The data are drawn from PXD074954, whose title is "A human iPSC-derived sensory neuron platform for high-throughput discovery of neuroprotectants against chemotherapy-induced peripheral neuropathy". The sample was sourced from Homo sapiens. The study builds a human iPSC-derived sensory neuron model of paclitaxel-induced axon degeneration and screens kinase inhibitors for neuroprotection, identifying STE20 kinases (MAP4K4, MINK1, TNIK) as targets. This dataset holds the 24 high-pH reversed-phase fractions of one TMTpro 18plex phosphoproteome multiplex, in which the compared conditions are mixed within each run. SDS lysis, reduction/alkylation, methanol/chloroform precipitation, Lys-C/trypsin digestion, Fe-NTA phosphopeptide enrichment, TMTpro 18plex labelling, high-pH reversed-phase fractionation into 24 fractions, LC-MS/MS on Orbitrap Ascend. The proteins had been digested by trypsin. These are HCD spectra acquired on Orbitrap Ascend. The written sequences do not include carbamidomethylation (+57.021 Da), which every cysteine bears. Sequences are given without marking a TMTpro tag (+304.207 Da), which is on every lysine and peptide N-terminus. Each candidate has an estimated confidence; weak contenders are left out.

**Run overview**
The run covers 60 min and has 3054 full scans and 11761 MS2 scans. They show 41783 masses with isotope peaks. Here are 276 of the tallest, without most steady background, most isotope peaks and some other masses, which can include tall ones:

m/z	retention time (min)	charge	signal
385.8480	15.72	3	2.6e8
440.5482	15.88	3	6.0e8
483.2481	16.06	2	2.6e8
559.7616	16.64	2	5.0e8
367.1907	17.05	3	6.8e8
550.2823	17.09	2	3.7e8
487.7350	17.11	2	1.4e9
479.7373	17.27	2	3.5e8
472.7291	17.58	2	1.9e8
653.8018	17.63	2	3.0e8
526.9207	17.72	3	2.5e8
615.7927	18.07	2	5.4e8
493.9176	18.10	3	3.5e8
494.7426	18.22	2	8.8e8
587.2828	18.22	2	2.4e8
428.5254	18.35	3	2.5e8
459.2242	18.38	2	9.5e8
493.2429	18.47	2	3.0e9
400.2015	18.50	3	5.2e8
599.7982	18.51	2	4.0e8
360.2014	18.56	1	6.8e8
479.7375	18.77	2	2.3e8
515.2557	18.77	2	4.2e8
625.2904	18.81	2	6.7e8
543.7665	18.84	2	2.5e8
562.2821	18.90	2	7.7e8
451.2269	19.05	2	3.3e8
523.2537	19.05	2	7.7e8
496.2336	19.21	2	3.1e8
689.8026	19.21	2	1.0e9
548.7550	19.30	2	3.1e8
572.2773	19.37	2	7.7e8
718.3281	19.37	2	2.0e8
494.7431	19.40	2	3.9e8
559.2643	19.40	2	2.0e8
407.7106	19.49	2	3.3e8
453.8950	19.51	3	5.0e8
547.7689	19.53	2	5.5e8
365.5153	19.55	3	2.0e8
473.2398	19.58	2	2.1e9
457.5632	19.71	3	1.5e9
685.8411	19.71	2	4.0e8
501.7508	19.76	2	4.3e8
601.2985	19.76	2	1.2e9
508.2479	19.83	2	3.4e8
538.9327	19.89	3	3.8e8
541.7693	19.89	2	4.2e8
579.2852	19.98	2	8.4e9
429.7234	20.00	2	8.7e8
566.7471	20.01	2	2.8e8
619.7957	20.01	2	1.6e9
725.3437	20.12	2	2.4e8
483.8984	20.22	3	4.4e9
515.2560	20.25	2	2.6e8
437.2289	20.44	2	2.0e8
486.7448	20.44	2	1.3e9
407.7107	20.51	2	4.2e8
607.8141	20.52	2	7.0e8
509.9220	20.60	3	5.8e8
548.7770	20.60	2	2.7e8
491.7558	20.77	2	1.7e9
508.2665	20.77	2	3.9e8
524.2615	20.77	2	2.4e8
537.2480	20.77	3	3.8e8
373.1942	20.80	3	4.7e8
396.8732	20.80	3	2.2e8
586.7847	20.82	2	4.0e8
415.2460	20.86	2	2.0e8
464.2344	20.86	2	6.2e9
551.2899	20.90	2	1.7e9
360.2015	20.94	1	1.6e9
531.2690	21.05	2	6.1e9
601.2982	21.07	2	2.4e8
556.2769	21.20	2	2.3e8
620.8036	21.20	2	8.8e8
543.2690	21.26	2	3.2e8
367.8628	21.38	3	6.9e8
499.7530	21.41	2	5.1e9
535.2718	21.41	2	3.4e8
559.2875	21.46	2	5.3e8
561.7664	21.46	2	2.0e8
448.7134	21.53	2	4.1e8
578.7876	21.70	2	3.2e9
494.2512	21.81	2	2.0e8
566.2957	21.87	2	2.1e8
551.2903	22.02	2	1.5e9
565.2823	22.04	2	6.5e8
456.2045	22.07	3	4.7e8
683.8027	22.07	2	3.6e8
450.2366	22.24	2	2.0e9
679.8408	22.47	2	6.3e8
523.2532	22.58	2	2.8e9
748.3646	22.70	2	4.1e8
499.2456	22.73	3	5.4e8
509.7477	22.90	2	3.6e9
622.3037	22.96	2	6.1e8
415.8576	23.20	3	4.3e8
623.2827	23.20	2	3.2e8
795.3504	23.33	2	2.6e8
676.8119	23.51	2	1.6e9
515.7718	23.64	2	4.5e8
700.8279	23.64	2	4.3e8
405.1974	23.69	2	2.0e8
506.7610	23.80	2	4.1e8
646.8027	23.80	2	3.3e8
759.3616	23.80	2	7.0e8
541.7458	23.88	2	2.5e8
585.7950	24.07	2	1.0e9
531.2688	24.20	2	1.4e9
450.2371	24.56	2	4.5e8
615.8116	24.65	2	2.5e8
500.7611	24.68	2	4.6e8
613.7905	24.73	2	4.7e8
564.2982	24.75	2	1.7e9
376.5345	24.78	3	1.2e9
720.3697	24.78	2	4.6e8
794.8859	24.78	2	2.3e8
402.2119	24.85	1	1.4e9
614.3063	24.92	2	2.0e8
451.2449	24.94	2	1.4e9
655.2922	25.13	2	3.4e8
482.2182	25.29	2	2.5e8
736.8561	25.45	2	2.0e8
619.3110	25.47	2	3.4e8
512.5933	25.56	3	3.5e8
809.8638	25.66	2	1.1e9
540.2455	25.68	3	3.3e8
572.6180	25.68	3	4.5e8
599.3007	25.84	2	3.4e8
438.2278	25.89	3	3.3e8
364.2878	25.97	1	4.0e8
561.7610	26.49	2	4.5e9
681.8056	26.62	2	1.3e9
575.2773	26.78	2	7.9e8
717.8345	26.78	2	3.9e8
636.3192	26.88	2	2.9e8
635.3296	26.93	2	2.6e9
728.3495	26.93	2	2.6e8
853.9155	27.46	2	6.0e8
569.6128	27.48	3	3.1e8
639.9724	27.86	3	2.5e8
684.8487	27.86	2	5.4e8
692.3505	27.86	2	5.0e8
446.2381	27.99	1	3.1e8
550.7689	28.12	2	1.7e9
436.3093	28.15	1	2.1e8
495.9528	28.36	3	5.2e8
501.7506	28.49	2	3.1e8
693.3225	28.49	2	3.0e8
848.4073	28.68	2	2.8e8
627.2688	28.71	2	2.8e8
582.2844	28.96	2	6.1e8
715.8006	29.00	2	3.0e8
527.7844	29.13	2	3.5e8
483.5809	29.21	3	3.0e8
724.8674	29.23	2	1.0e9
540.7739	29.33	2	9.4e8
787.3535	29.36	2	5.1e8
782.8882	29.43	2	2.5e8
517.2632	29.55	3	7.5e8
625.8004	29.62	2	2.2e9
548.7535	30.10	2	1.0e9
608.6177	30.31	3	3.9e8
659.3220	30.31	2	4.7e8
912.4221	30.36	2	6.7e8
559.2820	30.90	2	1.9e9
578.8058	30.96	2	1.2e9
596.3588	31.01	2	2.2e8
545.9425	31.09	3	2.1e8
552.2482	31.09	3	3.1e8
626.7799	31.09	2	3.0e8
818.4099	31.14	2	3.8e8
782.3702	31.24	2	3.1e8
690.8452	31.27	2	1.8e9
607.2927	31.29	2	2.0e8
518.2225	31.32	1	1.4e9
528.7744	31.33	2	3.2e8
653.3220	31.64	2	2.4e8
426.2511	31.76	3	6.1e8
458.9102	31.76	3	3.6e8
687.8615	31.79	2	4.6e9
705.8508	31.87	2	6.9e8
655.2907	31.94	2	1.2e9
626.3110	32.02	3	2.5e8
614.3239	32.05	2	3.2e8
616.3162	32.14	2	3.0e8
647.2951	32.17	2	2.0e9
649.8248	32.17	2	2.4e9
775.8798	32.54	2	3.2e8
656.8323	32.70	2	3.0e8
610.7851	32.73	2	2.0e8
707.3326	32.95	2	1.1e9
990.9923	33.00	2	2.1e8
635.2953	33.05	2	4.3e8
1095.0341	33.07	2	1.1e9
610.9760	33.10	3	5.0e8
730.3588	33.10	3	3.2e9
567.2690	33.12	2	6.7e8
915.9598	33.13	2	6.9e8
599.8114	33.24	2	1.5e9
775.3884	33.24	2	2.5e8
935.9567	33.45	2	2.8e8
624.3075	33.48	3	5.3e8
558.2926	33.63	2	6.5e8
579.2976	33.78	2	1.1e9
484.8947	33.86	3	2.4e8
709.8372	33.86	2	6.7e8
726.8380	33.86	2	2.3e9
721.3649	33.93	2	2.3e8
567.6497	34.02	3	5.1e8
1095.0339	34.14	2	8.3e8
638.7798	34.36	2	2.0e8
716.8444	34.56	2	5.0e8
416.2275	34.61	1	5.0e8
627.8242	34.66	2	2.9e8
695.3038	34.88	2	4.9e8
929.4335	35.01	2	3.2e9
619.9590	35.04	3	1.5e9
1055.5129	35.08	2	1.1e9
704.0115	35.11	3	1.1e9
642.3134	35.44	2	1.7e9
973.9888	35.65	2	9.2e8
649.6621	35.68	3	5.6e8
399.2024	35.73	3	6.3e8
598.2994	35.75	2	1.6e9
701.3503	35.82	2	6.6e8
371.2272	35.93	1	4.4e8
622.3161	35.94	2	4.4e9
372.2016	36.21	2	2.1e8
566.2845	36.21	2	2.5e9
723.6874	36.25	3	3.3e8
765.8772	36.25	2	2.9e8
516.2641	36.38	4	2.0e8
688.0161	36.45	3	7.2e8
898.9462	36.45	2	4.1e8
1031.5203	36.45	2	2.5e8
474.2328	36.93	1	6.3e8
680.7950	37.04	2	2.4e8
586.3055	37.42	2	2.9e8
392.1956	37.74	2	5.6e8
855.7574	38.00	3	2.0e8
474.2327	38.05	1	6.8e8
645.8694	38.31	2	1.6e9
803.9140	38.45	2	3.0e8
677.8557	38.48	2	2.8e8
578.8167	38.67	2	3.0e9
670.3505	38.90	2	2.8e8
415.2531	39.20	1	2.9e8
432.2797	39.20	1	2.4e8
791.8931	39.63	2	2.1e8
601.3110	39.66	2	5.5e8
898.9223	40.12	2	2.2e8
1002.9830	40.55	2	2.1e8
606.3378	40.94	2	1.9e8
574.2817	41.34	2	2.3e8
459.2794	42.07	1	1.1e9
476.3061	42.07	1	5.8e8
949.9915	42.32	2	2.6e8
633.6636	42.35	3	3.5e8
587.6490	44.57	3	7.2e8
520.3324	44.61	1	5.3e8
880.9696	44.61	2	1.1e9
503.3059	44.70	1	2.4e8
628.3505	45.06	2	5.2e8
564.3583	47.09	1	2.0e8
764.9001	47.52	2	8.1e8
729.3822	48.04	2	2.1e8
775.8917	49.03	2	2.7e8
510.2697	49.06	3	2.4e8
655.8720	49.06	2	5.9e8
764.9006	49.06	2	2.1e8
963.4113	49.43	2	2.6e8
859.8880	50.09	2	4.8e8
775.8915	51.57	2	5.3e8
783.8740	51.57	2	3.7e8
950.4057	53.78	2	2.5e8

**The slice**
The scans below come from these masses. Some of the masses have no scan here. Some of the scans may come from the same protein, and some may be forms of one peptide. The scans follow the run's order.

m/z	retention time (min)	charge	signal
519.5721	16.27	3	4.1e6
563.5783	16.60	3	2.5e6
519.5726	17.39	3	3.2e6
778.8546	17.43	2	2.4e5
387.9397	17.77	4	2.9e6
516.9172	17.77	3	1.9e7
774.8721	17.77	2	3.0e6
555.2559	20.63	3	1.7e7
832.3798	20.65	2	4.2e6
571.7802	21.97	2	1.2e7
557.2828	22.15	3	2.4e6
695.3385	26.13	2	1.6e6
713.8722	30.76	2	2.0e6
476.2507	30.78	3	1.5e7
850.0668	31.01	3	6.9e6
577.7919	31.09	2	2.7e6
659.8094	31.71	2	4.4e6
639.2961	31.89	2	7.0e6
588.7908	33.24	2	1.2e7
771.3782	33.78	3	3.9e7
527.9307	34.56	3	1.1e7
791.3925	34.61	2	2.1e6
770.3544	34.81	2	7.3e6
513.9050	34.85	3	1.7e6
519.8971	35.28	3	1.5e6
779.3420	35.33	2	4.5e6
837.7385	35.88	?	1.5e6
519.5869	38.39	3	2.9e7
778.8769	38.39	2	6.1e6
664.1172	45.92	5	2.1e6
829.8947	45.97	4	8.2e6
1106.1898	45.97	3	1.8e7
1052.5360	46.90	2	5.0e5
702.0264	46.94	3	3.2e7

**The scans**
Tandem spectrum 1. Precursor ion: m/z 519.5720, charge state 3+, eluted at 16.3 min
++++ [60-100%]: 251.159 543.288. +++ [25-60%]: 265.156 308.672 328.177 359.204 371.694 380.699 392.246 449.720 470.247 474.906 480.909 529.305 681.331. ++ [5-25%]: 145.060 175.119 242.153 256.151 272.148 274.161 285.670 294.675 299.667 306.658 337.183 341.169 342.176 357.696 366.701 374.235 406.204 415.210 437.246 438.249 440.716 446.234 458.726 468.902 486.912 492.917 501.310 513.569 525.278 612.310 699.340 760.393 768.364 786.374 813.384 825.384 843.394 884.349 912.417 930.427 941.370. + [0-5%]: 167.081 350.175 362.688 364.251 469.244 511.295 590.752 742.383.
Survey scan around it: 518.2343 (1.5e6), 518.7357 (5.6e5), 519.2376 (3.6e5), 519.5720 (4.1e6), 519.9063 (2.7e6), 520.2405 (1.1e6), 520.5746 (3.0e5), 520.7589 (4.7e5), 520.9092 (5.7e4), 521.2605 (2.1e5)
Identified fragments: int(SG) at 145.060, y_1 at 175.119, b_2-H2O(2+) at 256.151, b_2(2+) at 265.156, y_5(2+) at 272.148, b_3-H2O(2+) at 299.667, y_6-H3PO4(2+) at 306.658, b_3(2+) at 308.672, b_4-H2O(2+) at 328.177, b_4(2+) at 337.183, y_3-NH3 at 342.176, y_7-H3PO4(2+) at 350.175, y_3 at 359.204, a_1 at 364.251, b_5-H2O(2+) at 371.694, b_5(2+) at 380.699, b_1 at 392.246, b_6-H2O(2+) at 415.210, y_4 at 446.234, b_7-H3PO4(2+) at 458.726, prec-H3PO4(3+) at 486.912, a_2 at 501.310, b_2-H2O at 511.295, prec-H2O(3+) at 513.569, y_5-H2O at 525.278, b_2 at 529.305, y_5 at 543.288, b_9-H2O(2+) at 590.752, y_6-H3PO4 at 612.310, y_7-H3PO4 at 699.340, b_5-H2O at 742.383, b_5 at 760.393, y_8-H3PO4 at 786.374, y_9-H3PO4 at 843.394, y_8 at 884.349, y_10-H3PO4 at 930.427, y_9 at 941.370
Call: SHSGSSS[Phospho]PSPSR
Match confidence: 98%
From: Serine/arginine repetitive matrix protein 2 (SRRM2, Q9UQ35)

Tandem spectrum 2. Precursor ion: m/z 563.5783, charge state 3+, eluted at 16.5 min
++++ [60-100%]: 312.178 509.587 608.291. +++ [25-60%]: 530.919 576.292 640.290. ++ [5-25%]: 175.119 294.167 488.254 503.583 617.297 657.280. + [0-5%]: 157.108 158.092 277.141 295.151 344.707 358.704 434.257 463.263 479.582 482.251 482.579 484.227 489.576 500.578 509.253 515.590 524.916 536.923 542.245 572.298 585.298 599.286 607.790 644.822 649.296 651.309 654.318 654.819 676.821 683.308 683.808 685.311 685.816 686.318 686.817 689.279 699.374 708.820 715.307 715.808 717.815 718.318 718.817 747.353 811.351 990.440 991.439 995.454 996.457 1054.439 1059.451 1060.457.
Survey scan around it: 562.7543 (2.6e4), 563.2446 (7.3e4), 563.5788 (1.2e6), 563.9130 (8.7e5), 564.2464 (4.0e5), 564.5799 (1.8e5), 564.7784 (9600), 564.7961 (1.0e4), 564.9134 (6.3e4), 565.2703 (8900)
Identified fragments: y_1-H2O at 157.108, y_1-NH3 at 158.092, y_1 at 175.119, y_2-H2O at 294.167, y_2-NH3 at 295.151, y_2 at 312.178, b_4-H3PO4(2+) at 358.704, b_1 at 434.257, y_4 at 484.227, prec-H3PO4(3+) at 530.919, prec-CH4SO(3+) at 542.245, b_9-H3PO4(2+) at 640.290, b_9(2+) at 689.279, b_10-H3PO4(2+) at 708.820, y_7-CH4SO at 811.351
Call: EGS[Phospho]RPM[Oxidation]M[Oxidation]GDHR
Match confidence: 99%
From: Scaffold attachment factor B2 (SAFB2, Q14151)

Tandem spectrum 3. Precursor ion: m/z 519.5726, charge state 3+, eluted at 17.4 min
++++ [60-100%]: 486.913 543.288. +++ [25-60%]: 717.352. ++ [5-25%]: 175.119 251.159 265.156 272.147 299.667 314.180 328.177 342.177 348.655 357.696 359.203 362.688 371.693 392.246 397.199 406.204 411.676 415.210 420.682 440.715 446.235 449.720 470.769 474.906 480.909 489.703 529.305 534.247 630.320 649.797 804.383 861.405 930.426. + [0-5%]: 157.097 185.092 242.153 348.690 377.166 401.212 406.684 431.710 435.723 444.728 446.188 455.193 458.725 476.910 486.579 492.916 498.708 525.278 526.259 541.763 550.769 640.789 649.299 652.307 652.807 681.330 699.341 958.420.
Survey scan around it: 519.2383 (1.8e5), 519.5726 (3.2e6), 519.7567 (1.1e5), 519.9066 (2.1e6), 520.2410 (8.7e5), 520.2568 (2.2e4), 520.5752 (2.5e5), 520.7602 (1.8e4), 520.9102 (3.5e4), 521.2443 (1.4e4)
The same precursor as scan 1. A modification may sit on another residue here, which would move the fragments between the two sites. Shared peaks include that scan's b_1, b_2, b_2(2+), y_1, y_3, y_4, y_5 and y_5(2+).
Identified fragments: int(SP-CO) at 157.097, y_1 at 175.119, int(SP) at 185.092, b_2(2+) at 265.156, y_5(2+) at 272.147, b_3-H3PO4(2+) at 299.667, b_4-H3PO4(2+) at 328.177, y_3-NH3 at 342.177, b_3(2+) at 348.655, y_3 at 359.203, b_5-H3PO4(2+) at 371.693, b_4(2+) at 377.166, b_1 at 392.246, b_5-H2O(2+) at 411.676, b_6-H3PO4(2+) at 415.210, b_5(2+) at 420.682, y_4 at 446.235, b_6-H2O(2+) at 455.193, b_7-H3PO4(2+) at 458.725, prec-H3PO4(3+) at 486.913, b_7-H2O(2+) at 498.708, y_5-H2O at 525.278, y_5-NH3 at 526.259, b_2 at 529.305, y_11-H3PO4(2+) at 534.247, y_5 at 543.288, b_9-H3PO4(2+) at 550.769, y_6 at 630.320, y_7-H2O at 699.341, y_7 at 717.352, y_8 at 804.383, y_9 at 861.405, y_10-H3PO4 at 930.426
Call: SHS[Phospho]GSSSPSPSR
Match confidence: 99%
From: Serine/arginine repetitive matrix protein 2 (SRRM2, Q9UQ35)

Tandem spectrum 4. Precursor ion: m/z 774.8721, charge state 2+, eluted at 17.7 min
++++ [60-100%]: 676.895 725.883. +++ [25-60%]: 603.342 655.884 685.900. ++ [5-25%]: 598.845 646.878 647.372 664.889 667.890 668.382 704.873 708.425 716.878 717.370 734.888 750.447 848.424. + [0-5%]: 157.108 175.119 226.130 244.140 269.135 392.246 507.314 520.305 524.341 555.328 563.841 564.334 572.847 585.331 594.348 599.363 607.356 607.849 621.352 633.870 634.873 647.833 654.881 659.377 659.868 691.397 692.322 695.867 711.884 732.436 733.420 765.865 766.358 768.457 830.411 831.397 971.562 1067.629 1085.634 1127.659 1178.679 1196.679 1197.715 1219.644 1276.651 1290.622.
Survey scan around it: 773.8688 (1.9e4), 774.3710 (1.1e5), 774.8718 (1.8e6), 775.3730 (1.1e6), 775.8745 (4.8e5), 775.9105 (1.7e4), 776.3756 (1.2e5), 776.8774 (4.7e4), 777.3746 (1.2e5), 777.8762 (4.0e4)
Identified fragments: y_1-H2O at 157.108, y_1 at 175.119, y_2-H3PO4 at 244.140, b_1 at 392.246, int(PPRR) at 507.314, b_2 at 520.305, b_7-H3PO4(2+) at 555.328, b_3-H3PO4 at 603.342, prec-H3PO4(2+) at 725.883, y_6-H3PO4 at 750.447, prec-H2O(2+) at 765.865, prec-NH3(2+) at 766.358, y_6-H2O at 830.411, y_6-NH3 at 831.397, y_6 at 848.424, b_8-H3PO4 at 1276.651
Call: SQT[Phospho]PPRRS[Phospho]R
Match confidence: 99%
From: Serine/arginine repetitive matrix protein 2 (SRRM2, Q9UQ35)

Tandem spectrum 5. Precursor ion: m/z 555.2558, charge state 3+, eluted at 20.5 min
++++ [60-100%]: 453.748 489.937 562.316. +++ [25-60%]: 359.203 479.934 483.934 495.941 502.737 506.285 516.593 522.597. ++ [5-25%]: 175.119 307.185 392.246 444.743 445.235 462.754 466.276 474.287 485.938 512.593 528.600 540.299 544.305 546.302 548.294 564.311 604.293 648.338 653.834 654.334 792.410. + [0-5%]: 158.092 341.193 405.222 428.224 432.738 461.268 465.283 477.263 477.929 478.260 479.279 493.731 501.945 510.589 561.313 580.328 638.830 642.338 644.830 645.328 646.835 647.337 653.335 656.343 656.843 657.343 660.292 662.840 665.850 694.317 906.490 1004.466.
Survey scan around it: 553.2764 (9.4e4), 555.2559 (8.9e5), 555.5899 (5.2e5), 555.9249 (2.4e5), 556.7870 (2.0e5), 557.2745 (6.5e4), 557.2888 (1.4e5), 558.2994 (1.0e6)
Identified fragments: y_1-NH3 at 158.092, y_1 at 175.119, y_3-H2O at 341.193, y_3 at 359.203, b_1 at 392.246, y_7-H3PO4(2+) at 405.222, y_4-H3PO4 at 428.224, y_8-H3PO4(2+) at 453.748, b_2-H2O at 461.268, b_2 at 479.279, y_8-H2O(2+) at 493.731, y_8(2+) at 502.737, prec-H3PO4(3+) at 522.597, b_3-H3PO4 at 562.316, b_8-H3PO4(2+) at 604.293, b_3 at 660.292, y_8-H3PO4 at 906.490, y_8 at 1004.466
Call: SST[Phospho]PPRQS[Phospho]PSR
Match confidence: 98%
From: Serine/arginine repetitive matrix protein 2 (SRRM2, Q9UQ35)

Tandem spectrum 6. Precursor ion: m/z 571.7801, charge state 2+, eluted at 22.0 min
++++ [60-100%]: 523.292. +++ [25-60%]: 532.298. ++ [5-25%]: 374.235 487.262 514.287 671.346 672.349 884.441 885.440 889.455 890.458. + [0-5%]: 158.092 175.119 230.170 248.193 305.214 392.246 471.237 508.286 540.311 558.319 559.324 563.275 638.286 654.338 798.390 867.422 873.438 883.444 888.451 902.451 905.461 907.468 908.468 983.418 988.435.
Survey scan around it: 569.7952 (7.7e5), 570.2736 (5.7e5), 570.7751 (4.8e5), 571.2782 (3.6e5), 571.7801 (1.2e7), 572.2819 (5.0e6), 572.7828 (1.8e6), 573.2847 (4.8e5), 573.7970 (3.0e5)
Identified fragments: y_1-NH3 at 158.092, y_1 at 175.119, intact tag at 305.214, y_5 at 487.262, b_3-H3PO4 at 558.319, prec-NH3(2+) at 563.275, b_3-H2O at 638.286, y_7 at 671.346
Call: S[Phospho]PSPASGR
Match confidence: 85%
Lower-ranked matches: none of these 15%
From: Serine/arginine repetitive matrix protein 2 (SRRM2, Q9UQ35)

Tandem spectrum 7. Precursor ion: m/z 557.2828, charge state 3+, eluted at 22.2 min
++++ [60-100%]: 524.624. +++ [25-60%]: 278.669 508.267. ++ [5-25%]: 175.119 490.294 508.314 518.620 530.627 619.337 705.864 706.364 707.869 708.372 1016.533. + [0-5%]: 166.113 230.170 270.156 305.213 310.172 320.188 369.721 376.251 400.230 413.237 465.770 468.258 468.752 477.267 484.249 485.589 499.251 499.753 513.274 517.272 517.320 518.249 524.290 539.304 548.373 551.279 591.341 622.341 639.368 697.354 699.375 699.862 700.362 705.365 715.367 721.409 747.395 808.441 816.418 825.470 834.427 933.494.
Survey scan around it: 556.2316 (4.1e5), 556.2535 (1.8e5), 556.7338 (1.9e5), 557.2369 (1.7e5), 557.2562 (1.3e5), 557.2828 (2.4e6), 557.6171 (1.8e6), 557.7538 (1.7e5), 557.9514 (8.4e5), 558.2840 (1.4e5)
Identified fragments: y_2(2+) at 166.113, y_1 at 175.119, y_4-NH3(2+) at 270.156, y_4(2+) at 278.669, intact tag at 305.213, y_5-H3PO4(2+) at 320.188, y_6-H3PO4(2+) at 369.721, b_1 at 376.251, y_7-H3PO4(2+) at 413.237, y_8-H3PO4(2+) at 477.267, b_2 at 490.294, prec-H3PO4(3+) at 524.624, y_4-NH3 at 539.304, prec-H2O(3+) at 551.279, a_3 at 591.341, b_3 at 619.337, y_5-H3PO4 at 639.368, b_10-H3PO4(2+) at 699.375, b_4 at 747.395, b_5-H2O at 816.418, y_7-H3PO4 at 825.470, b_5 at 834.427, b_6 at 933.494, b_7-H3PO4 at 1016.533
Call: ANEQSVT[Phospho]PQRR
Match confidence: 99%
From: Serine/arginine repetitive matrix protein 2 (SRRM2, Q9UQ35)

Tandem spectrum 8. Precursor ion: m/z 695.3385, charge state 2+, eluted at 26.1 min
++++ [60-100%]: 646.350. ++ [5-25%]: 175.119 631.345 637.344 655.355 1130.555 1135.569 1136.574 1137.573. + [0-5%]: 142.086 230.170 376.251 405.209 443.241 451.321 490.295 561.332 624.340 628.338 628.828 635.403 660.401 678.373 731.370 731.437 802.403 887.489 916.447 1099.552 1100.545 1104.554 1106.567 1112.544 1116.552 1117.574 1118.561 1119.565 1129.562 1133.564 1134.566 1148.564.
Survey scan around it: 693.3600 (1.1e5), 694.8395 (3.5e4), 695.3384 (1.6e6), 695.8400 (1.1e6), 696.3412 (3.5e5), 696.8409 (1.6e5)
Identified fragments: y_1 at 175.119, b_1 at 376.251, y_3 at 405.209, b_2 at 490.295, b_3 at 561.332, prec-H3PO4(2+) at 646.350, b_4 at 660.401, y_7-H3PO4 at 731.370, b_5 at 731.437, y_8-H3PO4 at 802.403, b_7-H3PO4 at 887.489, y_9-H3PO4 at 916.447, b_9-H3PO4 at 1117.574
Call: ANAVASS[Phospho]TER
Match confidence: 55%
Lower-ranked matches: ANAVAS[Phospho]STER 40%
Same sequence; the site is what is uncertain.
From: [F-actin]-monooxygenase MICAL3 (MICAL3, Q7RTP6)

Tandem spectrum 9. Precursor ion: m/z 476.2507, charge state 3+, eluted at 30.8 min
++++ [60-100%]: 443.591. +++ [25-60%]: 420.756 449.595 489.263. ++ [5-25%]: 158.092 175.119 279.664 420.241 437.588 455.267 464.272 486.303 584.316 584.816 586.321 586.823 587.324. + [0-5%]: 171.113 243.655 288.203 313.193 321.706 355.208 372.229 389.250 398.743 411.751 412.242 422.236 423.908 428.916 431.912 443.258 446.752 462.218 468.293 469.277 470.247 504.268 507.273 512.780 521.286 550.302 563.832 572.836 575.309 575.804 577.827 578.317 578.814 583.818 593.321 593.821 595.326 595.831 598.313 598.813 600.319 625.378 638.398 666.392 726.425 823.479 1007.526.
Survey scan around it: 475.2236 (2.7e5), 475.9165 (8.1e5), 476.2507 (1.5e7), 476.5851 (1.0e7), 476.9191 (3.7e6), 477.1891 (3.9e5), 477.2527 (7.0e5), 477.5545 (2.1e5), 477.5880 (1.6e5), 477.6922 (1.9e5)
Identified fragments: y_1-NH3 at 158.092, y_1 at 175.119, y_4(2+) at 243.655, y_2 at 288.203, y_5-NH3(2+) at 313.193, y_5(2+) at 321.706, int(PTR) at 355.208, y_6(2+) at 372.229, y_3 at 389.250, y_7-H2O(2+) at 411.751, y_7-NH3(2+) at 412.242, b_1 at 420.241, y_7(2+) at 420.756, b_5-H3PO4(2+) at 422.236, prec-H3PO4(3+) at 443.591, y_8-H3PO4(2+) at 455.267, b_5-H2O(2+) at 462.218, y_4-H2O at 468.293, y_4-NH3 at 469.277, prec-H2O(3+) at 470.247, y_4 at 486.303, b_2-H3PO4 at 489.263, b_7-H3PO4(2+) at 521.286, b_8-H3PO4(2+) at 577.827, b_3-H3PO4 at 586.321, y_5-NH3 at 625.378, int(PTRPTL) at 666.392, y_6-NH3 at 726.425, y_7-NH3 at 823.479
Call: DS[Phospho]PTRPTLR
Match confidence: 99%
From: [F-actin]-monooxygenase MICAL3 (MICAL3, Q7RTP6)

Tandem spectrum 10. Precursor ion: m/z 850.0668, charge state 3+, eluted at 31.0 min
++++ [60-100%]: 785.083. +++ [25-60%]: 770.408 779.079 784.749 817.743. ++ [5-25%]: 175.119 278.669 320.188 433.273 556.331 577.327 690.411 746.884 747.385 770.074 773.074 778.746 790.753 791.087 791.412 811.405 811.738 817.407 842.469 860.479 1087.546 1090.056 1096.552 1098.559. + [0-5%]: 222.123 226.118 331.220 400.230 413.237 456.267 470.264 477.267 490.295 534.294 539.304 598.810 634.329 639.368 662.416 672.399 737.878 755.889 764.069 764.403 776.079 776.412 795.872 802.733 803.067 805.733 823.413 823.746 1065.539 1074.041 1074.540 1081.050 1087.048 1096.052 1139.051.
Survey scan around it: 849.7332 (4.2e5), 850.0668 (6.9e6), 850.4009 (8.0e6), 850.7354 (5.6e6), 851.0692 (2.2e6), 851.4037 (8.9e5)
Identified fragments: y_1 at 175.119, y_4(2+) at 278.669, y_5-H3PO4(2+) at 320.188, y_2 at 331.220, y_7-H3PO4(2+) at 413.237, b_1 at 433.273, y_8-H3PO4(2+) at 477.267, b_2 at 490.295, y_4-NH3 at 539.304, y_4 at 556.331, b_3 at 577.327, y_10-H3PO4(2+) at 598.810, y_11-H3PO4(2+) at 634.329, y_5-H3PO4 at 639.368, a_4 at 662.416, b_4-H2O at 672.399, b_4 at 690.411, y_13-H3PO4(2+) at 746.884, y_13-H3PO4(2+) 13C at 747.385, y_13(2+) at 795.872, prec-H3PO4(3+) at 817.407, prec-H3PO4(3+) 13C at 817.743, b_6-H3PO4 at 860.479
Call: QGSITS[Phospho]PQANEQSVT[Phospho]PQRR
Match confidence: 90%
Lower-ranked matches: QGSIT[Phospho]SPQANEQSVT[Phospho]PQRR 5%
Same sequence; the site is what is uncertain.
From: Serine/arginine repetitive matrix protein 2 (SRRM2, Q9UQ35)

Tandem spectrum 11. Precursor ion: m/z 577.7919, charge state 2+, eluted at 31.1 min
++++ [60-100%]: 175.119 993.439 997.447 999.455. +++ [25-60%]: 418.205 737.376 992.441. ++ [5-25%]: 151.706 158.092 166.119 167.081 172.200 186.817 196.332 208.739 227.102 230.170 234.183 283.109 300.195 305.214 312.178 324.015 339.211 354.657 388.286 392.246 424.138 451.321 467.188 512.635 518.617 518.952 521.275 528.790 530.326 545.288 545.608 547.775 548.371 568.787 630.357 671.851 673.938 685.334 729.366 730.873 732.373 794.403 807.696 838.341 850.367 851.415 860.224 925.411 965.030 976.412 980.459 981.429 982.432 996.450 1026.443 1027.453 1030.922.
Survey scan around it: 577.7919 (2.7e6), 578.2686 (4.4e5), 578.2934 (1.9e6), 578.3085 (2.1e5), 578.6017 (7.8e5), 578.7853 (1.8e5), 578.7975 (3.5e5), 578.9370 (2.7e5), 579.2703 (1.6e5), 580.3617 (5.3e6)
Identified fragments: y_1-NH3 at 158.092, y_1 at 175.119, intact tag at 305.214, b_1 at 392.246, y_4 at 418.205, prec-H2O(2+) at 568.787, b_4 at 737.376, b_5 at 794.403, b_6 at 851.415, b_7 at 980.459
Call: SFS[Dehydrated]EGGER
Match confidence: 80%
Lower-ranked matches: SFSE[Dehydrated]GGER 5%; none of these 15%
Same sequence; the site is what is uncertain.
From: mRNA decay activator protein ZFP36L1 (ZFP36L1, Q07352)

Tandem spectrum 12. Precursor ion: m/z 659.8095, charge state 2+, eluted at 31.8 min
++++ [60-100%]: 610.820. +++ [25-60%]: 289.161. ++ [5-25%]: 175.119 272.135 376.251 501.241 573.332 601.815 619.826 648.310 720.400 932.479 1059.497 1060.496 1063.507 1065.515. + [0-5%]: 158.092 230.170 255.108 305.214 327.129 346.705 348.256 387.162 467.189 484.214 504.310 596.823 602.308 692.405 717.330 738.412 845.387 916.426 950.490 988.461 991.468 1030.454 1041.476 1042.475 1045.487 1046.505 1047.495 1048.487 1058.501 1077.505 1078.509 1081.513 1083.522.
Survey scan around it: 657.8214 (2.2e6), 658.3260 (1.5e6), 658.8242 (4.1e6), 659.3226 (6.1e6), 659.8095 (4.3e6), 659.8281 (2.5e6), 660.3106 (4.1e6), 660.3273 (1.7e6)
Identified fragments: y_1-NH3 at 158.092, y_1 at 175.119, y_2-NH3 at 272.135, y_2 at 289.161, intact tag at 305.214, int(PDN) at 327.129, a_1 at 348.256, b_1 at 376.251, y_3-NH3 at 387.162, y_4-NH3 at 484.214, y_4 at 501.241, b_2 at 504.310, b_3-H3PO4 at 573.332, prec-H3PO4(2+) at 610.820, y_5 at 648.310, y_6-H3PO4 at 717.330, b_4-H3PO4 at 720.400, y_7-H3PO4 at 845.387, b_6-H3PO4 at 932.479, b_6 at 1030.454
Call: AQS[Phospho]FPDNR
Match confidence: 99%
From: Mitogen-activated protein kinase kinase kinase 3 (MAP3K3, Q99759)

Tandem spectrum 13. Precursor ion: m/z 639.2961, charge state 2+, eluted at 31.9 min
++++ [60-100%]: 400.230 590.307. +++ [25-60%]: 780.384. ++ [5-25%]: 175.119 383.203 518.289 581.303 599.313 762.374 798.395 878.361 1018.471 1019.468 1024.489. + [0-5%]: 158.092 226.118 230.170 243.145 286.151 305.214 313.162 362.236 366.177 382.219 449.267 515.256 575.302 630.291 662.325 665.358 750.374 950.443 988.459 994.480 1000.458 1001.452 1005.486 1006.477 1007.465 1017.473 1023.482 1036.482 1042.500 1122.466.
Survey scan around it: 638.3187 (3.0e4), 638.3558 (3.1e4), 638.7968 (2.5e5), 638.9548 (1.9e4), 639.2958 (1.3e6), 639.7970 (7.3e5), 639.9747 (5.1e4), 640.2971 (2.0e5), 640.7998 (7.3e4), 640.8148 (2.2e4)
Identified fragments: y_1-NH3 at 158.092, y_1 at 175.119, int(PQ) at 226.118, y_2-NH3 at 286.151, intact tag at 305.214, b_1 at 362.236, y_6-H3PO4(2+) at 366.177, y_3-H2O at 382.219, y_3-NH3 at 383.203, y_3 at 400.230, b_2 at 449.267, y_4 at 515.256, b_3-H3PO4 at 518.289, prec-H3PO4(2+) at 590.307, prec-H2O(2+) at 630.291, y_5 at 662.325, b_4-H3PO4 at 665.358, b_5-H3PO4 at 780.384, b_5 at 878.361, b_7-H3PO4 at 1005.486
Call: GSS[Phospho]FDPQR
Match confidence: 98%
From: Serine/arginine repetitive matrix protein 2 (SRRM2, Q9UQ35)

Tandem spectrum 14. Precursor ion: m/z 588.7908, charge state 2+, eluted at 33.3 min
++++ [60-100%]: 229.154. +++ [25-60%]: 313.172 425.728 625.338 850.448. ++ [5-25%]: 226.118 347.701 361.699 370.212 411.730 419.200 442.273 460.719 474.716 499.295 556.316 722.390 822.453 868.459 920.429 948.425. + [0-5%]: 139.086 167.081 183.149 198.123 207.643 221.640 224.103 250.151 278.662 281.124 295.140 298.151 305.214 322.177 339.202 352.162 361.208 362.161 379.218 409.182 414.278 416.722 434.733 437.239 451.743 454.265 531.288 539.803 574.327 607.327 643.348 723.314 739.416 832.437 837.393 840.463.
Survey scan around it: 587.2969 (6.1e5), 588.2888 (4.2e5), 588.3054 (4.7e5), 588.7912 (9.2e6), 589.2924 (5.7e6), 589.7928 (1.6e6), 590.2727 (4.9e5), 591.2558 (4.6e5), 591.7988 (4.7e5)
Identified fragments: int(PQ-CO) at 198.123, int(PQ) at 226.118, y_2 at 229.154, intact tag at 305.214, b_4-H3PO4(2+) at 313.172, y_3-H2O at 339.202, b_5-H3PO4(2+) at 361.699, b_4(2+) at 362.161, a_1 at 414.278, b_6-H3PO4(2+) at 425.728, y_4-NH3 at 437.239, b_1 at 442.273, y_4 at 454.265, b_6(2+) at 474.716, b_2 at 499.295, prec-H3PO4(2+) at 539.803, b_3 at 556.316, b_4-H3PO4 at 625.338, b_5-H3PO4 at 722.390, b_4 at 723.314, b_6-H3PO4 at 850.448, a_6 at 920.429, b_6 at 948.425
Call: HGGS[Phospho]PQPL
Match confidence: 99%
From: Serine/arginine repetitive matrix protein 2 (SRRM2, Q9UQ35)

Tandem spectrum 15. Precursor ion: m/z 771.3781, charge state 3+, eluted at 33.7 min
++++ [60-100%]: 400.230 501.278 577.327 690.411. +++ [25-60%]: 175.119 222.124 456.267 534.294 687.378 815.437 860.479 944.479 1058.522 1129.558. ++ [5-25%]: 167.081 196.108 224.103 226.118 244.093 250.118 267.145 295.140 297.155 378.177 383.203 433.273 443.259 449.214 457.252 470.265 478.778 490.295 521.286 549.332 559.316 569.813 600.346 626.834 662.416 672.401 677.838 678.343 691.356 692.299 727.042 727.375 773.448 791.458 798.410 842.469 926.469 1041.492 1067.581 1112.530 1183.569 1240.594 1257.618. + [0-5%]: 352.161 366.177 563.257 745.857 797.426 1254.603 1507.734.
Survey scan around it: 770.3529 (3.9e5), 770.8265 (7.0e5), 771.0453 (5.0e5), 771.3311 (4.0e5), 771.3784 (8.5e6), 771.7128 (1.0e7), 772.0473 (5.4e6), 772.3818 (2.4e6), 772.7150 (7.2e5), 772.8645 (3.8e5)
Against scan 10, this peptide measures about 236.07 Da lighter. The peaks in common include scan 10's b_1, b_2, b_3, b_4 and y_1. Shifted by that mass, divided by the ion's charge: that scan's y_13(2+) to 677.838 (y_12(2+) here).
Identified fragments: y_1 at 175.119, int(PQ) at 226.118, int(NE) at 244.093, int(PQA) at 297.155, y_3-NH3 at 383.203, y_3 at 400.230, b_1 at 433.273, b_2 at 490.295, y_4 at 501.278, a_3 at 549.332, b_3-H2O at 559.316, b_3 at 577.327, y_5 at 600.346, a_4 at 662.416, b_4-H2O at 672.401, y_12(2+) at 677.838, y_6 at 687.378, b_4 at 690.411, b_5-H2O at 773.448, b_5 at 791.458, y_7-H2O at 797.426, y_7-NH3 at 798.410, y_7 at 815.437, b_6-H3PO4 at 860.479, y_8-H2O at 926.469, y_8 at 944.479, y_9-NH3 at 1041.492, y_9 at 1058.522, y_10-NH3 at 1112.530, y_10 at 1129.558, b_8 at 1183.569, y_11-NH3 at 1240.594, b_9 at 1254.603, y_11 at 1257.618
Call: QGSITS[Phospho]PQANEQSVTPQR
Match confidence: 99%
From: Serine/arginine repetitive matrix protein 2 (SRRM2, Q9UQ35)

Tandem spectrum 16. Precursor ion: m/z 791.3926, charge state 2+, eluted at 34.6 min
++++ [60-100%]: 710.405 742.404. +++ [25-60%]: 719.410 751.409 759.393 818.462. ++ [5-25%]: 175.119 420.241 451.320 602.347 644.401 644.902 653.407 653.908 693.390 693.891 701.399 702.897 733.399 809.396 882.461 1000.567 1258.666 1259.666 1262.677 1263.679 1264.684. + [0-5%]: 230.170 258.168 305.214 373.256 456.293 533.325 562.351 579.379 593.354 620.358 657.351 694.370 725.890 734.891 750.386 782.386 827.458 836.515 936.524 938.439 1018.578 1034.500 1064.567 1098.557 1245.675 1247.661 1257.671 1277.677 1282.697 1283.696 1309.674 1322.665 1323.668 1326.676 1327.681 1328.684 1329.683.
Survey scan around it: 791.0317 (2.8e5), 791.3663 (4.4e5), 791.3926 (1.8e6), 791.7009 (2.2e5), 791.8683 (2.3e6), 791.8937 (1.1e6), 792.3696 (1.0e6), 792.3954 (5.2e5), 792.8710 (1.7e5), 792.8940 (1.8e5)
Identified fragments: y_1 at 175.119, intact tag at 305.214, y_3 at 373.256, b_1 at 420.241, y_4-CH4SO at 456.293, b_2 at 533.325, y_5-CH4SO at 593.354, b_3-H3PO4 at 602.347, y_5 at 657.351, prec-H3PO4(2+) at 742.404, prec-CH4SO(2+) at 759.393, prec-H2O(2+) at 782.386, y_7-CH4SO at 818.462, b_5-H3PO4 at 827.458, y_7 at 882.461, y_9-H3PO4 at 1064.567
Call: DLS[Phospho]PQHM[Oxidation]VVR
Match confidence: 99%
From: Histidine--tRNA ligase, mitochondrial (HARS2, P49590)

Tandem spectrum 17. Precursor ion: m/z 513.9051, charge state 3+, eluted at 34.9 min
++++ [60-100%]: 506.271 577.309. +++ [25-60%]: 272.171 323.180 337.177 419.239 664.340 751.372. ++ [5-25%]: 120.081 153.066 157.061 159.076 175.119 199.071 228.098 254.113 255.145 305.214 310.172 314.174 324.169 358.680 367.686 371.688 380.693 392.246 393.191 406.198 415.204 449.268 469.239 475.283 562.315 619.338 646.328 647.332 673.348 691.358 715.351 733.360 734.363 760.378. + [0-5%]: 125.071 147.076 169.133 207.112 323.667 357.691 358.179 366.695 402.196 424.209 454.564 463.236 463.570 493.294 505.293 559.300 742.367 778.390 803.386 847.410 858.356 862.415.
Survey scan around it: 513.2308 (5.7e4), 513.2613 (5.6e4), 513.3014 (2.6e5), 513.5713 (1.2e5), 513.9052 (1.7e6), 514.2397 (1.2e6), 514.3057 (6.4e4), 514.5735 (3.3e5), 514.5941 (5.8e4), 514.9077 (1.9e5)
Identified fragments: immonium F at 120.081, int(SA) at 159.076, y_1 at 175.119, y_2-NH3 at 255.145, y_2 at 272.171, intact tag at 305.214, y_6-H2O(2+) at 323.667, b_1 at 392.246, y_3 at 419.239, b_2-H2O at 475.283, b_2 at 493.294, y_4 at 506.271, y_5-H2O at 559.300, b_3-H3PO4 at 562.315, y_5 at 577.309, y_6-H2O at 646.328, y_6 at 664.340, b_4-H3PO4 at 691.358, y_7-H2O at 733.360, y_7 at 751.372, b_5-H3PO4 at 778.390, b_5-H2O at 858.356
Call: STS[Phospho]ESSASFPR
Match confidence: 90%
Lower-ranked matches: ST[Phospho]SESSASFPR 5%
Same sequence; the site is what is uncertain.
From: KICSTOR complex protein SZT2 (SZT2, Q5T011)

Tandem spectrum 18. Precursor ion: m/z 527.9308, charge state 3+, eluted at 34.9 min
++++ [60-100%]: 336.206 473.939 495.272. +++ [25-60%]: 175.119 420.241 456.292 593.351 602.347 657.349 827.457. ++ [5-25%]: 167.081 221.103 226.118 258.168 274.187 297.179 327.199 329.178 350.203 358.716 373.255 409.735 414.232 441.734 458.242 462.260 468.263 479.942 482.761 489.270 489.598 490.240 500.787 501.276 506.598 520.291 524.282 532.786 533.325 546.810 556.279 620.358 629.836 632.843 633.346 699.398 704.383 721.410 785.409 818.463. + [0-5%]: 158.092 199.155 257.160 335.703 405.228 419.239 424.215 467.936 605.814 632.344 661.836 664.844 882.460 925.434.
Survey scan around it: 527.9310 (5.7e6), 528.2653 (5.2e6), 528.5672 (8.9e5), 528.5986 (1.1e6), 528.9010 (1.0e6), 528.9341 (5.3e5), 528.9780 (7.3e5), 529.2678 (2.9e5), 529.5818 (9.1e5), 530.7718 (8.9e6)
Same neutral mass as scan 16, in a different charge state and at about the same time. Recurring here: scan 16's b_1, b_2, y_1, y_3, y_5 and y_7.
Identified fragments: y_1-NH3 at 158.092, y_1 at 175.119, int(PQ) at 226.118, y_2-NH3 at 257.160, y_2 at 274.187, y_5-CH4SO(2+) at 297.179, y_5(2+) at 329.178, y_3 at 373.255, y_7-CH4SO(2+) at 409.735, b_1 at 420.241, y_7(2+) at 441.734, y_4-CH4SO at 456.292, b_6-H3PO4(2+) at 482.761, prec-H3PO4(3+) at 495.272, prec-CH4SO(3+) at 506.598, y_4 at 520.291, y_9-H3PO4(2+) at 532.786, b_2 at 533.325, b_7-H3PO4(2+) at 556.279, y_5-CH4SO at 593.351, b_3-H3PO4 at 602.347, b_8-H3PO4(2+) at 605.814, y_5 at 657.349, b_4-H3PO4 at 699.398, y_6-CH4SO at 721.410, y_6 at 785.409, y_7-CH4SO at 818.463, b_5-H3PO4 at 827.457, y_7 at 882.460, b_5 at 925.434
Call: DLS[Phospho]PQHM[Oxidation]VVR
Match confidence: 99%
From: Histidine--tRNA ligase, mitochondrial (HARS2, P49590)

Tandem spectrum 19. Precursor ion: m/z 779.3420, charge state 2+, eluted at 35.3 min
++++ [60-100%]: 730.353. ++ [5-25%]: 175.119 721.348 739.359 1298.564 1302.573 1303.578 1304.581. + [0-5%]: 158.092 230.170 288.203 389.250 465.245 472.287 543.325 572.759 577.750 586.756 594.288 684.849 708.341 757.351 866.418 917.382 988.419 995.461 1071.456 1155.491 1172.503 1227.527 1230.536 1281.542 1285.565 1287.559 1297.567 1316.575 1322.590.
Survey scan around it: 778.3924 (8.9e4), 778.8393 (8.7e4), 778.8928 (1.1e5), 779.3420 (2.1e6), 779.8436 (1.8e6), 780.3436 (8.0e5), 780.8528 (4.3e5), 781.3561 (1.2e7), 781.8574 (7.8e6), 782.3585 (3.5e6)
Identified fragments: y_1-NH3 at 158.092, y_1 at 175.119, y_2 at 288.203, y_3 at 389.250, b_1 at 465.245, y_4-H3PO4 at 472.287, y_5-H3PO4 at 543.325, b_2 at 594.288, prec-H3PO4(2+) at 730.353, b_3 at 757.351, y_7-H3PO4 at 866.418, b_4 at 917.382, b_5 at 988.419, y_8-H3PO4 at 995.461, b_6-H3PO4 at 1071.456, b_7-H3PO4 at 1172.503
Call: CEYCAT[Phospho]TLR
Match confidence: 98%
From: [F-actin]-monooxygenase MICAL3 (MICAL3, Q7RTP6)

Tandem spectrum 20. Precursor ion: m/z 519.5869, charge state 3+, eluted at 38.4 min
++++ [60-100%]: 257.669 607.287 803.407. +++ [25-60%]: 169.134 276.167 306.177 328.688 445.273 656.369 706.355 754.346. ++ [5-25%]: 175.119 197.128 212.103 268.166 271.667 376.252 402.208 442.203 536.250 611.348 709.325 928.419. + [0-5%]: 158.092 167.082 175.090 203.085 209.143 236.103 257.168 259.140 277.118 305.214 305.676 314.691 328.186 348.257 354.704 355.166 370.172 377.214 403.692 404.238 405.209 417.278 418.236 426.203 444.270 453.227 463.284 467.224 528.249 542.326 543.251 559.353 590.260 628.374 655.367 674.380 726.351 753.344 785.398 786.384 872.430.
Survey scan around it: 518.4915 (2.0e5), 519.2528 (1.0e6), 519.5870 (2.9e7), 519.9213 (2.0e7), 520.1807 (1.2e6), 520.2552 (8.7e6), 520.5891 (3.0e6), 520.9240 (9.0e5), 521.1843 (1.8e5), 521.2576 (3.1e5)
Identified fragments: y_1-NH3 at 158.092, int(PV-CO) at 169.134, int(AM-CO) at 175.090, y_1 at 175.119, int(PV) at 197.128, int(AM) at 203.085, int(PN) at 212.103, y_2-NH3 at 259.140, int(PVA) at 268.166, y_2 at 276.167, intact tag at 305.214, a_1 at 348.257, b_1 at 376.252, y_7(2+) at 402.208, y_3 at 405.209, b_2-H3PO4 at 445.273, int(PVAME) at 528.249, y_4 at 536.250, b_3-H3PO4 at 542.326, b_2 at 543.251, y_5-NH3 at 590.260, y_5 at 607.287, b_4-H3PO4 at 656.369, y_6 at 706.355, a_4 at 726.351, b_4 at 754.346, y_7-H2O at 785.398, y_7-NH3 at 786.384, y_7 at 803.407
Call: AS[Phospho]PNPVAMETR
Match confidence: 99%
From: Histone deacetylase complex subunit SAP130 (SAP130, Q9H0E3)

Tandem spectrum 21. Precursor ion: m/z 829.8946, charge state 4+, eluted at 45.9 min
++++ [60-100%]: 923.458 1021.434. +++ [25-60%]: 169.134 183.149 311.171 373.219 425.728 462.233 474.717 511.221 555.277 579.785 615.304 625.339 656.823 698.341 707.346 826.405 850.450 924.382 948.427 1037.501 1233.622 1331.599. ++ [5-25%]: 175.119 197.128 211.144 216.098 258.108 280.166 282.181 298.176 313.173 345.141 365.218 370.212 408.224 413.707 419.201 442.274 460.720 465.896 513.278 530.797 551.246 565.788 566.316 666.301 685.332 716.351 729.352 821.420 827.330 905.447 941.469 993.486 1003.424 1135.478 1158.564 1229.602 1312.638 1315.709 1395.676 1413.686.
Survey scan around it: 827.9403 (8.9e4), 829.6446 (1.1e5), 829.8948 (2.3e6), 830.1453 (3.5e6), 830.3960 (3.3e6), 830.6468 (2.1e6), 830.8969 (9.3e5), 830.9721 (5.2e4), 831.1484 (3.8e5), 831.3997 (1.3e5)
Relative to scan 14, the neutral mass is about 2139.98 Da heavier. The peaks in common include scan 14's b_1, b_6 and b_6(2+).
Identified fragments: int(PV-CO) at 169.134, y_1 at 175.119, int(PL-CO) at 183.149, int(PV) at 197.128, int(PL) at 211.144, int(SQ) at 216.098, int(QE) at 258.108, int(PLS-H2O) at 280.166, int(PLA) at 282.181, int(PLS) at 298.176, int(PVN) at 311.171, b_4-H3PO4(2+) at 313.173, int(SQE) at 345.141, y_3 at 373.219, int(PVNP) at 408.224, y_8-H3PO4(2+) at 413.707, b_6-H3PO4(2+) at 425.728, b_1 at 442.274, y_9-H3PO4(2+) at 462.233, b_6(2+) at 474.717, y_9(2+) at 511.221, y_5-H3PO4 at 513.278, b_8-H3PO4(2+) at 530.797, int(PLSQE) at 555.277, b_9-H3PO4(2+) at 566.316, b_8(2+) at 579.785, b_9(2+) at 615.304, b_4-H3PO4 at 625.339, b_10-H2O(2+) at 656.823, y_12(2+) at 666.301, b_11-H2O(2+) at 707.346, b_11(2+) at 716.351, y_7-H3PO4 at 729.352, b_13(2+) at 821.420, y_8-H3PO4 at 826.405, y_7 at 827.330, b_6-H3PO4 at 850.450, y_9-H3PO4 at 923.458, y_8 at 924.382, b_6 at 948.427, b_16(2+) at 993.486, y_9-H2O at 1003.424, y_9 at 1021.434, y_10-H3PO4 at 1037.501, y_10 at 1135.478, b_8 at 1158.564, b_9 at 1229.602, y_12-H3PO4 at 1233.622, b_10-H2O at 1312.638, y_12 at 1331.599, b_11-H2O at 1413.686
Call: HGGS[Phospho]PQPLATTPLSQEPVNPPSEAS[Phospho]PTR
Match confidence: 98%
From: Serine/arginine repetitive matrix protein 2 (SRRM2, Q9UQ35)

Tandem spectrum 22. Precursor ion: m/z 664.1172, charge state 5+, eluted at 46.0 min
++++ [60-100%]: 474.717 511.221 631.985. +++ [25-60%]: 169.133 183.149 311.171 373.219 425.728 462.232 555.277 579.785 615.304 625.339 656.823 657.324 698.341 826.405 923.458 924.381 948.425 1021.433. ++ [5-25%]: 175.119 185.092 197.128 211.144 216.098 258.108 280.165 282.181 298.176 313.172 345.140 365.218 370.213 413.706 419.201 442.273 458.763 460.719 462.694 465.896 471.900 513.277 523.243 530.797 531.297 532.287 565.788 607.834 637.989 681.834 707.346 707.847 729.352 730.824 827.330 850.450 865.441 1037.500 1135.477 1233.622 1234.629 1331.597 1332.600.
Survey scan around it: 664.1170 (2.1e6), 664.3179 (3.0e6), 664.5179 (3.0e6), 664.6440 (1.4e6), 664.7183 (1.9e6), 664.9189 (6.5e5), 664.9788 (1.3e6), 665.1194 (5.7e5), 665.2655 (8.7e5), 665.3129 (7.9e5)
The same neutral mass as scan 21, at another charge and at about the same time. Shared peaks include that scan's y_1, y_3, y_7, y_8, y_9, y_9(2+), y_10 and y_12.
Identified fragments: int(PV-CO) at 169.133, y_1 at 175.119, int(PL-CO) at 183.149, int(PS) at 185.092, int(PV) at 197.128, int(PL) at 211.144, int(SQ) at 216.098, int(QE) at 258.108, int(PLS-H2O) at 280.165, int(PLA) at 282.181, int(PLS) at 298.176, int(PVN) at 311.171, b_4-H3PO4(2+) at 313.172, int(SQE) at 345.140, y_3 at 373.219, y_8-H3PO4(2+) at 413.706, b_6-H3PO4(2+) at 425.728, b_1 at 442.273, y_9-H3PO4(2+) at 462.232, y_8(2+) at 462.694, b_6(2+) at 474.717, y_9(2+) at 511.221, y_5-H3PO4 at 513.277, b_7(2+) at 523.243, b_8-H3PO4(2+) at 530.797, b_8-H3PO4(2+) 13C at 531.297, int(PLSQE) at 555.277, b_8(2+) at 579.785, b_9(2+) at 615.304, b_4-H3PO4 at 625.339, b_10-H2O(2+) at 656.823, b_10-H2O(2+) 13C at 657.324, y_13-H3PO4(2+) at 681.834, b_11-H2O(2+) at 707.346, b_11-H2O(2+) 13C at 707.847, y_7-H3PO4 at 729.352, y_13(2+) at 730.824, y_8-H3PO4 at 826.405, y_7 at 827.330, b_6-H3PO4 at 850.450, y_9-H3PO4 at 923.458, y_8 at 924.381, b_6 at 948.425, y_9 at 1021.433, y_10-H3PO4 at 1037.500, y_10 at 1135.477, y_12-H3PO4 at 1233.622, y_12-H3PO4 13C at 1234.629, y_12 at 1331.597, y_12 13C at 1332.600
Call: HGGS[Phospho]PQPLATTPLSQEPVNPPSEAS[Phospho]PTR
Match confidence: 95%
From: Serine/arginine repetitive matrix protein 2 (SRRM2, Q9UQ35)

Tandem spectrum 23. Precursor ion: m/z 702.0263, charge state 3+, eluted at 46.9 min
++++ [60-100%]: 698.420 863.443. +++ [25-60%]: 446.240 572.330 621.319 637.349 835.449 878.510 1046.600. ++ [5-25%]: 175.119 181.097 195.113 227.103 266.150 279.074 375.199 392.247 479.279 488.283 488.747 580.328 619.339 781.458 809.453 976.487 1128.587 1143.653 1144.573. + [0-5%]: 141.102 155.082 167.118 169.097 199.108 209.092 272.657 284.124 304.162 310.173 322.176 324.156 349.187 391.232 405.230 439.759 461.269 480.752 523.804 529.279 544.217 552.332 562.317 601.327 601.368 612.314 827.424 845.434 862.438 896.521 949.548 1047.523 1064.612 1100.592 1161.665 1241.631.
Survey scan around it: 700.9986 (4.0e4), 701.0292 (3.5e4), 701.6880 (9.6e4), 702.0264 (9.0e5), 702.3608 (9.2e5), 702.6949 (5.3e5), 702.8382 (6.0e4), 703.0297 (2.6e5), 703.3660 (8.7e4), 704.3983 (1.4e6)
Identified fragments: int(PA-CO) at 141.102, int(GP) at 155.082, int(PP-CO) at 167.118, int(PA) at 169.097, y_1 at 175.119, int(PP) at 195.113, int(PE-CO) at 199.108, int(PE-H2O) at 209.092, int(PE) at 227.103, int(PPA) at 266.150, int(PT[Phospho]) at 279.074, int(GPE) at 284.124, y_2 at 304.162, int(PEP) at 324.156, y_3 at 375.199, y_7-H3PO4(2+) at 391.232, b_1 at 392.247, y_8-H3PO4(2+) at 439.759, b_2-H2O at 461.269, b_2 at 479.279, y_4 at 488.283, y_8(2+) at 488.747, y_10-H3PO4(2+) at 523.804, int(PPAPT[Phospho]) at 544.217, a_3 at 552.332, b_3-H2O at 562.317, y_11-H3PO4(2+) at 572.330, b_3 at 580.328, y_5 at 601.368, y_11-H2O(2+) at 612.314, b_4-H2O at 619.339, y_11(2+) at 621.319, b_4 at 637.349, y_6 at 698.420, y_7-H3PO4 at 781.458, a_6 at 835.449, b_6-H2O at 845.434, b_6 at 863.443, y_8-H3PO4 at 878.510, y_9-H3PO4 at 949.548, y_8 at 976.487, y_10-H3PO4 at 1046.600, y_9 at 1047.523, a_9 at 1100.592, b_9 at 1128.587, y_11-H3PO4 at 1143.653, y_10 at 1144.573, y_11 at 1241.631
Call: SSTGPEPPAPT[Phospho]PLLAER
Match confidence: 99%
From: Serine/arginine repetitive matrix protein 2 (SRRM2, Q9UQ35)

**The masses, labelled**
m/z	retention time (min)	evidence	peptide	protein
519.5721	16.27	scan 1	SHSGSSS[Phospho]PSPSR	SRRM2
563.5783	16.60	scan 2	EGS[Phospho]RPM[Oxidation]M[Oxidation]GDHR	SAFB2
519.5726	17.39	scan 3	SHS[Phospho]GSSSPSPSR	SRRM2
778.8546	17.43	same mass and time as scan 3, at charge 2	SHS[Phospho]GSSSPSPSR	SRRM2
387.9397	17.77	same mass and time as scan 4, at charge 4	SQT[Phospho]PPRRS[Phospho]R	SRRM2
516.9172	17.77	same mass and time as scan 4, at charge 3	SQT[Phospho]PPRRS[Phospho]R	SRRM2
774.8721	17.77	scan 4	SQT[Phospho]PPRRS[Phospho]R	SRRM2
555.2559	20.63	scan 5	SST[Phospho]PPRQS[Phospho]PSR	SRRM2
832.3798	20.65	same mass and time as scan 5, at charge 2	SST[Phospho]PPRQS[Phospho]PSR	SRRM2
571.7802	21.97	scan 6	S[Phospho]PSPASGR	SRRM2
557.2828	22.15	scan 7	ANEQSVT[Phospho]PQRR	SRRM2
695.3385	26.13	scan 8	ANAVASS[Phospho]TER (site uncertain)	MICAL3
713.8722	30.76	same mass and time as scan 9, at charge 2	DS[Phospho]PTRPTLR	MICAL3
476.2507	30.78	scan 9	DS[Phospho]PTRPTLR	MICAL3
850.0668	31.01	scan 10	QGSITS[Phospho]PQANEQSVT[Phospho]PQRR (site uncertain)	SRRM2
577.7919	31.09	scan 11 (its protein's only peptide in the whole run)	SFS[Dehydrated]EGGER (site uncertain)	ZFP36L1 (rests on one peptide)
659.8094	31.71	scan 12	AQS[Phospho]FPDNR	MAP3K3
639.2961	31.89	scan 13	GSS[Phospho]FDPQR	SRRM2
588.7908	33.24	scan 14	HGGS[Phospho]PQPL	SRRM2
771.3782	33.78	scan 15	QGSITS[Phospho]PQANEQSVTPQR	SRRM2
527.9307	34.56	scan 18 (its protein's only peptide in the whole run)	DLS[Phospho]PQHM[Oxidation]VVR	HARS2 (rests on one peptide)
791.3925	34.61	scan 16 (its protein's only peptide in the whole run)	DLS[Phospho]PQHM[Oxidation]VVR	HARS2 (rests on one peptide)
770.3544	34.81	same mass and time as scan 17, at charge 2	STS[Phospho]ESSASFPR (site uncertain)	SZT2
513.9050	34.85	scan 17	STS[Phospho]ESSASFPR (site uncertain)	SZT2
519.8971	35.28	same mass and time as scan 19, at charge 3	CEYCAT[Phospho]TLR	MICAL3
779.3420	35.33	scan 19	CEYCAT[Phospho]TLR	MICAL3
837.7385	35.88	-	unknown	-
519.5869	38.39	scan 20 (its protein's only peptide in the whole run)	AS[Phospho]PNPVAMETR	SAP130 (rests on one peptide)
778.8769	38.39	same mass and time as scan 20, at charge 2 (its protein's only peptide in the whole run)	AS[Phospho]PNPVAMETR	SAP130 (rests on one peptide)
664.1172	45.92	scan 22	HGGS[Phospho]PQPLATTPLSQEPVNPPSEAS[Phospho]PTR	SRRM2
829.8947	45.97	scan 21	HGGS[Phospho]PQPLATTPLSQEPVNPPSEAS[Phospho]PTR	SRRM2
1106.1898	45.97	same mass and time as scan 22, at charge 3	HGGS[Phospho]PQPLATTPLSQEPVNPPSEAS[Phospho]PTR	SRRM2
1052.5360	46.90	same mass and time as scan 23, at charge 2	SSTGPEPPAPT[Phospho]PLLAER	SRRM2
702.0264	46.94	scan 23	SSTGPEPPAPT[Phospho]PLLAER	SRRM2

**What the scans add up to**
- Scans 1, 3, 4, 5, 6, 7, 10, 13, 14, 15, 21, 22 and 23: 11 peptides of Serine/arginine repetitive matrix protein 2 (SRRM2, Q9UQ35). These scans cover residues 148-155, 295-302, 357-401, 790-798, 852-870, 901-911 and 929-940 of its 2752 residues.
- Scans 8, 9 and 19: 3 peptides of [F-actin]-monooxygenase MICAL3 (MICAL3, Q7RTP6). These scans cover residues 791-799, 857-866 and 1648-1656 of its 2002 residues.